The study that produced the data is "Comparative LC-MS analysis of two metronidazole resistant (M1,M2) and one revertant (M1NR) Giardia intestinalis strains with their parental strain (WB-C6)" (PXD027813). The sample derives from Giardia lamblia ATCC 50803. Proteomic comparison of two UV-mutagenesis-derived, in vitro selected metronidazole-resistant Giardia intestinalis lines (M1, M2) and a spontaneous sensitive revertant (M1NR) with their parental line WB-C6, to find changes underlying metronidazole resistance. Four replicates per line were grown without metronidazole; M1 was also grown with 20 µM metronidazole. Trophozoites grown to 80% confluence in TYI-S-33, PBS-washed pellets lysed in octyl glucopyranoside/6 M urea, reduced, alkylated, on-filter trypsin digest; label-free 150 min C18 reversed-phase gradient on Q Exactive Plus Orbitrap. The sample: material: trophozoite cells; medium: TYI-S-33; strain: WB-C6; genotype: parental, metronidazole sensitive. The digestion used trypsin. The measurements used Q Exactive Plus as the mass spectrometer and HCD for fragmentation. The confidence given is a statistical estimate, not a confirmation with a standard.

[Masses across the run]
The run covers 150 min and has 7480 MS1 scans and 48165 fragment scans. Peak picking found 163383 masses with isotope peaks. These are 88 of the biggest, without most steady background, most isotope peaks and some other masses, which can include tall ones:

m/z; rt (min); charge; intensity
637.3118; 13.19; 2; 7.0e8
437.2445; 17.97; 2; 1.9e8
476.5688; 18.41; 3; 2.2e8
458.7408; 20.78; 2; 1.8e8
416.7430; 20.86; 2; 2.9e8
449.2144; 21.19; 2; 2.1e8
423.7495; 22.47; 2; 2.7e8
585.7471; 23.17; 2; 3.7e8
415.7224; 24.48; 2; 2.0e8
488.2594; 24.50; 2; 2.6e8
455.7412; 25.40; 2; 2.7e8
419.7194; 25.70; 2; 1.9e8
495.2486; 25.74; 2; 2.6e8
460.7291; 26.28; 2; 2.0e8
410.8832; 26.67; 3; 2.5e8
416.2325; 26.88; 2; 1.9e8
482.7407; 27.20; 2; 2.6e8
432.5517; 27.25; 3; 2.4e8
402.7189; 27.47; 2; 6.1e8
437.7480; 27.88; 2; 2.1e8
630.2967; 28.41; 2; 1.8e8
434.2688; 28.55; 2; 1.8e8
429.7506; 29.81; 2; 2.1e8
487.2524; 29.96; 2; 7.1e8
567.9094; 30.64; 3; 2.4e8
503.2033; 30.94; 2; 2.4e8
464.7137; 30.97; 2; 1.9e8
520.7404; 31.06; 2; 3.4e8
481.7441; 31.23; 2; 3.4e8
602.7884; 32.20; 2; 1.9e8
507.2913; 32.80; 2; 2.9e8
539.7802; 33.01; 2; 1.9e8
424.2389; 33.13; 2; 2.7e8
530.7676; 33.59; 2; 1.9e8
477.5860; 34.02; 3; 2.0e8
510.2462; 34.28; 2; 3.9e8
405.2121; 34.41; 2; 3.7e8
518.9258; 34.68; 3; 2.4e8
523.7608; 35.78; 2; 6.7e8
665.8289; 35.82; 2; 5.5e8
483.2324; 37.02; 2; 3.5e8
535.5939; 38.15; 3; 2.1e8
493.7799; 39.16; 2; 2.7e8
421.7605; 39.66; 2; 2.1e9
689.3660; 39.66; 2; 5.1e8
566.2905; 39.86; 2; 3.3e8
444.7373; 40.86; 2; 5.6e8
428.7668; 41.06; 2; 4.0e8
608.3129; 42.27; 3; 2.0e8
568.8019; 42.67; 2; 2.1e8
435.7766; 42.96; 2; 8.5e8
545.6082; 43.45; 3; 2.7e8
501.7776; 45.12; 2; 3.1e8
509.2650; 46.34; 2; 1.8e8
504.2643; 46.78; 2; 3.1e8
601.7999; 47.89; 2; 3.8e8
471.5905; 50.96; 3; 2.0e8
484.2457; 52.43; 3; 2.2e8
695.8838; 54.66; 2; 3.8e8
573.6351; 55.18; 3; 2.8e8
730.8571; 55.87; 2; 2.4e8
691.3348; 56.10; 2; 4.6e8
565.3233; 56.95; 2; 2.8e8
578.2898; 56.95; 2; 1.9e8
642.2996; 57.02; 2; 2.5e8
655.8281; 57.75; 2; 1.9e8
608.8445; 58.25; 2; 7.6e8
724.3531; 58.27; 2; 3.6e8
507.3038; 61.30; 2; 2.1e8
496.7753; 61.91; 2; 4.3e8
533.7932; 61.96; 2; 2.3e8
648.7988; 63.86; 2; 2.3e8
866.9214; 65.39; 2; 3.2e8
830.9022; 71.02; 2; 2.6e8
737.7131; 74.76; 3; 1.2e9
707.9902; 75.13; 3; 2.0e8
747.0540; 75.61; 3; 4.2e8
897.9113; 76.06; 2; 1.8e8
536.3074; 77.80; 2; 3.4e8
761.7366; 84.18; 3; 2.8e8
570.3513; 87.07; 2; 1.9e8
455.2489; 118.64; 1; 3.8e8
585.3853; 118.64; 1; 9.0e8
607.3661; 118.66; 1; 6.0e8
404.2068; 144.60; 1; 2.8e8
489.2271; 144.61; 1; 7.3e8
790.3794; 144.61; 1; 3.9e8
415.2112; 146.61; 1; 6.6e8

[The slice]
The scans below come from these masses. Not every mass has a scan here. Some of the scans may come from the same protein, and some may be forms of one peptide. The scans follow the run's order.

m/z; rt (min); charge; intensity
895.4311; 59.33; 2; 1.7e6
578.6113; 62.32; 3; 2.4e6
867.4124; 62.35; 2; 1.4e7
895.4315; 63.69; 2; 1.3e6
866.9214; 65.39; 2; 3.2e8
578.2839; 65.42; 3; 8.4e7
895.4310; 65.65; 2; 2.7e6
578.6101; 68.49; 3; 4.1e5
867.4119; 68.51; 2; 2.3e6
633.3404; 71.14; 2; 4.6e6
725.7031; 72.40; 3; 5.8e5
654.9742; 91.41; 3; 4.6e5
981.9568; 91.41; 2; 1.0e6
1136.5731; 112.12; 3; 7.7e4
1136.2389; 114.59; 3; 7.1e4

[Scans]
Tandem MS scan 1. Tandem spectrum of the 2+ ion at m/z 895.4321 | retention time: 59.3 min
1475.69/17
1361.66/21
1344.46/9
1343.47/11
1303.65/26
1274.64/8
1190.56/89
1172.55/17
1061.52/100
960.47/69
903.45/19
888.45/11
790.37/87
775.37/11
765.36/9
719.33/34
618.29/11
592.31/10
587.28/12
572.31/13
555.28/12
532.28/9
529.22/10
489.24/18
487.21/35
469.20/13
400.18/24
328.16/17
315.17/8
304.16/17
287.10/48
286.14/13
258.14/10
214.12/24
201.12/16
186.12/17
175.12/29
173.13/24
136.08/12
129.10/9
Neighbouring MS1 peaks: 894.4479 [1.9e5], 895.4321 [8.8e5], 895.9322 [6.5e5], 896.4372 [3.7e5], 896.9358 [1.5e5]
Sequence: SLND(+57.02)LETGIATENAER [toss-up, 45%] / SLND(+57.02)LETGLATENAER [toss-up, 45%]
The sequence fits with Ile and with Leu.
Annotation for the leading candidate: y10 = 1061.52 | y11 = 1190.56 | y7 = 790.37 | y9 = 960.47 | int ND(+57.02) = 287.10 | b4 = 487.21 | y6 = 719.33 | y1 = 175.12 | y12 = 1303.65 | a2 = 173.13 | int LND(+57.02) = 400.18 | y8 = 903.45 | y4 = 489.24 | y2 = 304.16 | y11-H2O = 1172.55 | y13 = 1475.69 | b2 = 201.12 | int D(+57.02)L = 286.14 | b4-H2O = 469.20 | y5 = 618.29 | int ND(+57.02)LE = 529.22 | int D(+57.02)L-CO = 258.14 | b3 = 315.17

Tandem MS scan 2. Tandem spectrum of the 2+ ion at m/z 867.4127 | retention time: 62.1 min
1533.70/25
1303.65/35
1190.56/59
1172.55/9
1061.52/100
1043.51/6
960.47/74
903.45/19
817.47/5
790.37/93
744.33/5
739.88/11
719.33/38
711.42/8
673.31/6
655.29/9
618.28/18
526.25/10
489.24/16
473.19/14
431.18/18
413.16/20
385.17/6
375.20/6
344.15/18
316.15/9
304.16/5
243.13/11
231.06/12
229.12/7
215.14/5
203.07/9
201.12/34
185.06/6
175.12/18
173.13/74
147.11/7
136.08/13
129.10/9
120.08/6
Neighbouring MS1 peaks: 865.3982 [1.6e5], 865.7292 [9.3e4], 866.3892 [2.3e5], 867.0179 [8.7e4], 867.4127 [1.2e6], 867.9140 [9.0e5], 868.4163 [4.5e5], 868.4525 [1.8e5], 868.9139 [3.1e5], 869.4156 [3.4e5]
Sequence: SLDDLETGIATENAER [near certain, 99%]
Annotation: y10 = 1061.52 | y7 = 790.37 | a2 = 173.13 | y9 = 960.47 | y11 = 1190.56 | y6 = 719.33 | y12 = 1303.65 | b2 = 201.12 | y14 = 1533.70 | b4-H2O = 413.16 | y8 = 903.45 | y1 = 175.12 | y5 = 618.28 | b4 = 431.18 | int LDD = 344.15 | y4 = 489.24 | int DDLE = 473.19 | int DD = 231.06 | int LE = 243.13 | b5-H2O = 526.25 | b6-H2O = 655.29 | b3 = 316.15 | int DD-CO = 203.07 | y11-H2O = 1172.55 | int LD = 229.12 | b6 = 673.31 | y10-H2O = 1043.51 | y3 = 375.20 | y2 = 304.16 | int LE-CO = 215.14

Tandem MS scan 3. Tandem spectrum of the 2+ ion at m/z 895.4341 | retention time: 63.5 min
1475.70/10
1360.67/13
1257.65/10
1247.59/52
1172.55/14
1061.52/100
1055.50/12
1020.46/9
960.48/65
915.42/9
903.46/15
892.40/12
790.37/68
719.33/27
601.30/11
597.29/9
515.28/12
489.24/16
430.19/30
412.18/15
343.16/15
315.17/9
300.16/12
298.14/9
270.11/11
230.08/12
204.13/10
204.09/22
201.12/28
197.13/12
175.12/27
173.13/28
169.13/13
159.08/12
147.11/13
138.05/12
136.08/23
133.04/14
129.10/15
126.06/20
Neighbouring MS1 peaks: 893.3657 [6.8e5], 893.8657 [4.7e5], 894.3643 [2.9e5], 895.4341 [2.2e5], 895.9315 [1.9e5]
Sequence: SLNDLE(+57.02)TGIATENAER [toss-up, 45%] / SLNDLE(+57.02)TGLATENAER [toss-up, 45%]
The sequence fits with Ile and with Leu.
Annotation for the leading candidate: y10 = 1061.52 | y7 = 790.37 | y9 = 960.48 | y11 = 1247.59 | b4 = 430.19 | a2 = 173.13 | b2 = 201.12 | y1 = 175.12 | y6 = 719.33 | y4 = 489.24 | int LND = 343.16 | b4-H2O = 412.18 | y8 = 903.46 | y12 = 1360.67 | int LE(+57.02) = 300.16 | int TG = 159.08 | int ND = 230.08 | y13 = 1475.70 | b3-NH3 = 298.14 | b3 = 315.17

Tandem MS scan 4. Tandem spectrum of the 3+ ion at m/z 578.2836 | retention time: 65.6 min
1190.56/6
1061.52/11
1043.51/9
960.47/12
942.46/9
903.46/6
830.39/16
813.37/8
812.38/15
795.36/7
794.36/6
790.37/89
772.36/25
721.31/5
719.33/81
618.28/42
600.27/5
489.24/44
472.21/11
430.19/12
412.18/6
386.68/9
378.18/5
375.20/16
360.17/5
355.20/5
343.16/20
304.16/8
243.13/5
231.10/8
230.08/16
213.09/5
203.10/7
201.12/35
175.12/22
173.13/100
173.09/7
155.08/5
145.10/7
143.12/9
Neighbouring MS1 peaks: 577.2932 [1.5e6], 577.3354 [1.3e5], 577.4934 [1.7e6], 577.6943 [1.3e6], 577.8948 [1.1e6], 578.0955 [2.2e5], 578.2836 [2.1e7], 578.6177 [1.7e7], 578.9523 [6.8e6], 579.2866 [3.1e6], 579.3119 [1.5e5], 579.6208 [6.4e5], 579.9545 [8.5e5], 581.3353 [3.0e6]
Sequence: SLNDLETGIATENAER [toss-up, 50%] / SLNDLETGLATENAER [toss-up, 50%]
The sequence fits with Ile and with Leu.
Annotation for the leading candidate: a2 = 173.13 | y7 = 790.37 | y6 = 719.33 | y4 = 489.24 | y5 = 618.28 | b2 = 201.12 | y7-H2O = 772.36 | y1 = 175.12 | int LND = 343.16 | int ND = 230.08 | b8 = 830.39 | y3 = 375.20 | b8-H2O = 812.38 | b4 = 430.19 | y9 = 960.47 | y10 = 1061.52 | int NDLE = 472.21 | y10-H2O = 1043.51 | y7-H2O++ = 386.68 | y9-H2O = 942.46 | y2 = 304.16 | int ET = 231.10 | int AT = 173.09 | int AT-CO = 145.10 | int ET-CO = 203.10 | y8 = 903.46 | y11 = 1190.56 | b4-H2O = 412.18 | y5-H2O = 600.27 | int ET-H2O = 213.09 | int LE = 243.13 | y6++ = 360.17 | int AT-H2O = 155.08

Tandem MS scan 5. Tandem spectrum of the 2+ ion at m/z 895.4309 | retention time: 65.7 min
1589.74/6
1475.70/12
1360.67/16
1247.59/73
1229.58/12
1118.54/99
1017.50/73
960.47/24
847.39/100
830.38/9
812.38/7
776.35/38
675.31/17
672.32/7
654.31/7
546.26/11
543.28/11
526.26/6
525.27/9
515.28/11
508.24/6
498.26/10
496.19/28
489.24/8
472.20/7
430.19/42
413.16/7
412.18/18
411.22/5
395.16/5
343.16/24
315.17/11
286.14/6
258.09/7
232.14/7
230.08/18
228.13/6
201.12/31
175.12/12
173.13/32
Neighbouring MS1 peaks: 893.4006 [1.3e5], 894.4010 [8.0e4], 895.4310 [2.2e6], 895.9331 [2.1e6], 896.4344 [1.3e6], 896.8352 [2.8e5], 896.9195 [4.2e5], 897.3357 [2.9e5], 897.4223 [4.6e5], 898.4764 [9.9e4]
Sequence: SLNDLETGIATENAE(+57.02)R [long shot, 25%] / SLNDLETGLATENAE(+57.02)R [long shot, 25%] / SLNDLETGIATE(+57.02)NAER [long shot, 25%]
Annotation for the leading candidate: y7 = 847.39 | y10 = 1118.54 | y11 = 1247.59 | y9 = 1017.50 | b4 = 430.19 | y6 = 776.35 | a2 = 173.13 | b2 = 201.12 | y8 = 960.47 | int LND = 343.16 | b4-H2O = 412.18 | int ND = 230.08 | y5 = 675.31 | y12 = 1360.67 | y13 = 1475.70 | y11-H2O = 1229.58 | y1 = 175.12 | y4 = 546.26 | b3 = 315.17 | b5 = 543.28 | a5 = 515.28 | b8 = 830.38 | b5-H2O = 525.27 | int NDLE = 472.20 | b6 = 672.32 | b8-H2O = 812.38 | b6-H2O = 654.31 | b4-NH3 = 413.16 | y14 = 1589.74 | int LN = 228.13

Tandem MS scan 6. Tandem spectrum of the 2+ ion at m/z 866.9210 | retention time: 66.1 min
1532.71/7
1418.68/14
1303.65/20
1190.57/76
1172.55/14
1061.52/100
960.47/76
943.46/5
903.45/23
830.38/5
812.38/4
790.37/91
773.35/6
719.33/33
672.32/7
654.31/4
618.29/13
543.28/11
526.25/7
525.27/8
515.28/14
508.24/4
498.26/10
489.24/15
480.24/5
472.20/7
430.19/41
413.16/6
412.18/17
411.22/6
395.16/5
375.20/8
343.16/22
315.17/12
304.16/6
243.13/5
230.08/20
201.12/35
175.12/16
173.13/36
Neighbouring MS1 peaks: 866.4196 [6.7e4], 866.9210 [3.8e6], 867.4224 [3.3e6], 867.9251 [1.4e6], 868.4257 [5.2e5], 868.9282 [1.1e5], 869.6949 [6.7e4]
Sequence: SLNDLETGIATENAER [toss-up, 50%] / SLNDLETGLATENAER [toss-up, 50%]
The sequence fits with Ile and with Leu.
Annotation for the leading candidate: y10 = 1061.52 | y7 = 790.37 | y11 = 1190.57 | y9 = 960.47 | b4 = 430.19 | a2 = 173.13 | b2 = 201.12 | y6 = 719.33 | y8 = 903.45 | int LND = 343.16 | y12 = 1303.65 | int ND = 230.08 | b4-H2O = 412.18 | y1 = 175.12 | y4 = 489.24 | a5 = 515.28 | y13 = 1418.68 | y11-H2O = 1172.55 | y5 = 618.29 | b3 = 315.17 | b5 = 543.28 | b5-H2O = 525.27 | y3 = 375.20 | int NDLE = 472.20 | b5-NH3 = 526.25 | y14 = 1532.71 | b6 = 672.32 | y2 = 304.16 | b4-NH3 = 413.16 | int LE = 243.13 | b8 = 830.38 | b8-H2O = 812.38 | b6-H2O = 654.31

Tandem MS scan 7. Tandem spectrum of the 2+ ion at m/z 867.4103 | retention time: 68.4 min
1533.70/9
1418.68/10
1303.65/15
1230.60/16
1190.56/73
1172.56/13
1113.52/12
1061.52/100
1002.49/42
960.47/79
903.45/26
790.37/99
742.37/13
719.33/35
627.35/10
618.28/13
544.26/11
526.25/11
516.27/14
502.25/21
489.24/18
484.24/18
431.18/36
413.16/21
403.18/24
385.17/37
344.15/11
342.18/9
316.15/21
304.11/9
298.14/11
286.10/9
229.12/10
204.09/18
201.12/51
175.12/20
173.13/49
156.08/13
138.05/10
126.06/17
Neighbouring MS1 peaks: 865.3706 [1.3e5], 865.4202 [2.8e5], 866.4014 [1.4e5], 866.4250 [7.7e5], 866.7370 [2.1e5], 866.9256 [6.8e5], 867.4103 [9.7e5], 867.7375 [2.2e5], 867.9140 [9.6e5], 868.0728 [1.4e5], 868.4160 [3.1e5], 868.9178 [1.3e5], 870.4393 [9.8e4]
The same precursor as scan 2, but 6 min later. Recurring here: that scan's y6, y7, y8, y9, y10, y11, y12 and y14.
Sequence: SLDDLETGIATENAER [near certain, 99%]
Annotation: y10 = 1061.52 | y7 = 790.37 | y9 = 960.47 | y11 = 1190.56 | b2 = 201.12 | a2 = 173.13 | b4 = 431.18 | y6 = 719.33 | y8 = 903.45 | a4 = 403.18 | b4-H2O = 413.16 | b3 = 316.15 | y1 = 175.12 | y4 = 489.24 | y12 = 1303.65 | a5 = 516.27 | y5 = 618.28 | y11-H2O = 1172.56 | b5 = 544.26 | b3-H2O = 298.14 | int LDD = 344.15 | b5-H2O = 526.25 | y13 = 1418.68 | int LD = 229.12 | y14 = 1533.70

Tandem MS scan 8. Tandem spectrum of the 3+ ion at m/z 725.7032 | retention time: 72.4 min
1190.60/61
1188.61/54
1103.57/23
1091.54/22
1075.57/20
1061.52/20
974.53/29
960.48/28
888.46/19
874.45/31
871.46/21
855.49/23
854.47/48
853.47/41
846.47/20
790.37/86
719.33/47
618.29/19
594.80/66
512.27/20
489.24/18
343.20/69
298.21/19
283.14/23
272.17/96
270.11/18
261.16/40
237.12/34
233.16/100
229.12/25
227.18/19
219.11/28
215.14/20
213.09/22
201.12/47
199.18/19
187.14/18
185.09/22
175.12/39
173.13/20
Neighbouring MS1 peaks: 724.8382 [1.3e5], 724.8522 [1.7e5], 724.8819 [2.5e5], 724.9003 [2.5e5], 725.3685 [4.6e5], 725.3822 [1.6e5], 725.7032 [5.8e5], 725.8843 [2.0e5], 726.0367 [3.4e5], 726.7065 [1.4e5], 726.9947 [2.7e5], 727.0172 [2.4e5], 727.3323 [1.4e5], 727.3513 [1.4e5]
Sequence: EALKSLNDLETGIATENAER at M+1 [toss-up, 45%] / EALKSLNDLETGLATENAER at M+1 [toss-up, 45%]
The sequence fits with Ile and with Leu.
Annotation for the leading candidate: y7 = 790.37 | int TGIA = 343.20 | y6 = 719.33 | y1 = 175.12 | y9 = 960.48 | b8 = 871.46 | b5-NH3 = 512.27 | y10 = 1061.52 | y5 = 618.29 | y4 = 489.24

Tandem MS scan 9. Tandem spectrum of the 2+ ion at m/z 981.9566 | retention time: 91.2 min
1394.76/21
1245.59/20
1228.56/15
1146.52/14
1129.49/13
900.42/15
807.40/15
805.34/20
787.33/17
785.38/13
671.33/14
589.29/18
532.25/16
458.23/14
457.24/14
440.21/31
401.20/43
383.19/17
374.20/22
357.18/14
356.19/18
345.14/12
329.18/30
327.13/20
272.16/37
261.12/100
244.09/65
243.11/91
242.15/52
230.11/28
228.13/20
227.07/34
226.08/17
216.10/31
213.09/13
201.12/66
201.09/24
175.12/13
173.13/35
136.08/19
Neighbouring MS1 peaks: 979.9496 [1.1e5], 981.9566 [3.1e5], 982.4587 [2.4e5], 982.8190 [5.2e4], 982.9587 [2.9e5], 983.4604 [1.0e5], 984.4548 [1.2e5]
Sequence: SLAEMGDTLNNVETNLQN [near certain, 99%]
Annotation: y2 = 261.12 | y2-H2O = 243.11 | b2 = 201.12 | y2-NH3 = 244.09 | int LQ = 242.15 | b4 = 401.20 | b3 = 272.16 | a2 = 173.13 | int TN = 216.10 | int TLN = 329.18 | int AE = 201.09 | y3 = 374.20 | b8 = 805.34 | int ETN-H2O = 327.13 | int LN = 228.13 | b12 = 1245.59 | y5 = 589.29 | y3-H2O = 356.19 | b8-H2O = 787.33 | b4-H2O = 383.19 | b5 = 532.25 | b12-NH3 = 1228.56 | b9-H2O = 900.42 | b11 = 1146.52 | int TNLQ = 457.24 | y3-NH3 = 357.18 | b11-NH3 = 1129.49 | int ETN = 345.14

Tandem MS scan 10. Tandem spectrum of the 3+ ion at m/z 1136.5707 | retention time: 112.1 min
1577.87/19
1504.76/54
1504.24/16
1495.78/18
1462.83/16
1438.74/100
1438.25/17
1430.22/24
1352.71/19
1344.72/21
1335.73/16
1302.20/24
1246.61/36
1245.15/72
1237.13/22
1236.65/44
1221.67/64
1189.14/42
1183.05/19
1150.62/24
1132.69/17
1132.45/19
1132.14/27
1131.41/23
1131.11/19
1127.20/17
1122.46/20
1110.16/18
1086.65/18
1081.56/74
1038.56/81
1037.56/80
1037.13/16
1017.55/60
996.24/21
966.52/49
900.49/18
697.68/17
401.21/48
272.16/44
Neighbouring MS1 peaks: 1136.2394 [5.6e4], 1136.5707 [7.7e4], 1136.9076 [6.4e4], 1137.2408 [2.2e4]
Sequence: SLAEMGDTLDNVETNLQNQIAIHND(+57.02)AIAALR [long shot, 35%]
Annotation: y26++ = 1438.74 | y9 M+1 = 1038.56 | y9 = 1037.56 | y19++ = 1081.56 | y11 = 1221.67 | y17++ = 966.52 | b4 = 401.21 | y22-H2O++ = 1236.65 | b3 = 272.16 | y23++ = 1302.20 | y10 = 1150.62 | y26-NH3++ = 1430.22 | y22-NH3++ = 1237.13 | y20++ = 1131.11 | y24++ = 1352.71 | y8 = 900.49 | y27++ = 1504.24 | y13 = 1462.83

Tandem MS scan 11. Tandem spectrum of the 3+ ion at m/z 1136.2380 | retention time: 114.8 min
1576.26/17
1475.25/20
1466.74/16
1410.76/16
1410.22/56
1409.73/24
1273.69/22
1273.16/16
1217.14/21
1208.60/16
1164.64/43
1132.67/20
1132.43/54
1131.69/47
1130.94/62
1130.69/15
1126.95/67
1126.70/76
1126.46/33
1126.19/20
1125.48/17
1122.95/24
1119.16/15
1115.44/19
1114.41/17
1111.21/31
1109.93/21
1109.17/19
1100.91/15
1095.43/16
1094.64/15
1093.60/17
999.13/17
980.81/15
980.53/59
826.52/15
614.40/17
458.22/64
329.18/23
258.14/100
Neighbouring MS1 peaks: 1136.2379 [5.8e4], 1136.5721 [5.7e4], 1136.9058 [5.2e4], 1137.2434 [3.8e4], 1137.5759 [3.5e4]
Sequence: (+57.02)-SLAEMGDTLNNVETNLQNQIAIHNDAIAALR [long shot, 20%] / (+57.02)-SLAEMGDTLNNVETNLQNQIAIHNDALAALR [long shot, 20%]
The sequence fits with Ile and with Leu.
Annotation for the leading candidate: b2 = 258.14 | b4 = 458.22 | y9 = 980.53 | y26++ M+1 = 1410.22 | y11 = 1164.64 | y26++ = 1409.73 | b3 = 329.18 | y27++ = 1475.25 | y6 = 614.40 | y10 = 1093.60 | y27-NH3++ = 1466.74 | y23++ = 1273.16

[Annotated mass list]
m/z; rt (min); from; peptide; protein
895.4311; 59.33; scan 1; SLND(+57.02)LETGIATENAER (I or L uncertain); Giardin subunit beta (P15518)
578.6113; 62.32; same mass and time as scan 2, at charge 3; SLDDLETGIATENAER; Giardin subunit beta (P15518) (or a close relative)
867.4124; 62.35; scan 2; SLDDLETGIATENAER; Giardin subunit beta (P15518) (or a close relative)
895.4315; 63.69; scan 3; SLNDLE(+57.02)TGIATENAER (I or L uncertain); Giardin subunit beta (P15518)
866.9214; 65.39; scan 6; SLNDLETGIATENAER (I or L uncertain); Giardin subunit beta (P15518)
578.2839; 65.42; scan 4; SLNDLETGIATENAER (I or L uncertain); Giardin subunit beta (P15518)
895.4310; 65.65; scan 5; SLNDLETGIATENAE(+57.02)R (only a guess); Giardin subunit beta (P15518), if the peptide is right
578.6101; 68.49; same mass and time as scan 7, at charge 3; SLDDLETGIATENAER; Giardin subunit beta (P15518) (or a close relative)
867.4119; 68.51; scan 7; SLDDLETGIATENAER; Giardin subunit beta (P15518) (or a close relative)
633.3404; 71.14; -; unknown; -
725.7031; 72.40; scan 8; EALKSLNDLETGIATENAER at M+1 (I or L uncertain); Giardin subunit beta (P15518)
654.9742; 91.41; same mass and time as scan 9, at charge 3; SLAEMGDTLNNVETNLQN; Giardin subunit beta (P15518)
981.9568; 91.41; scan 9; SLAEMGDTLNNVETNLQN; Giardin subunit beta (P15518)
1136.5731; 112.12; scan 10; SLAEMGDTLDNVETNLQNQIAIHND(+57.02)AIAALR (only a guess); Giardin subunit beta (P15518) (or a close relative), if the peptide is right
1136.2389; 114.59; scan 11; (+57.02)-SLAEMGDTLNNVETNLQNQIAIHNDAIAALR (only a guess); Giardin subunit beta (P15518), if the peptide is right

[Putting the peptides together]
- Scans 1, 2, 3, 4, 6, 7, 8 and 9: 4 peptides of Giardin subunit beta (P15518). These scans cover residues 117-134 and 149-168 of its 273 residues. 1 of the peptides could also come from a close relative. Scans 5, 10 and 11 may belong here too.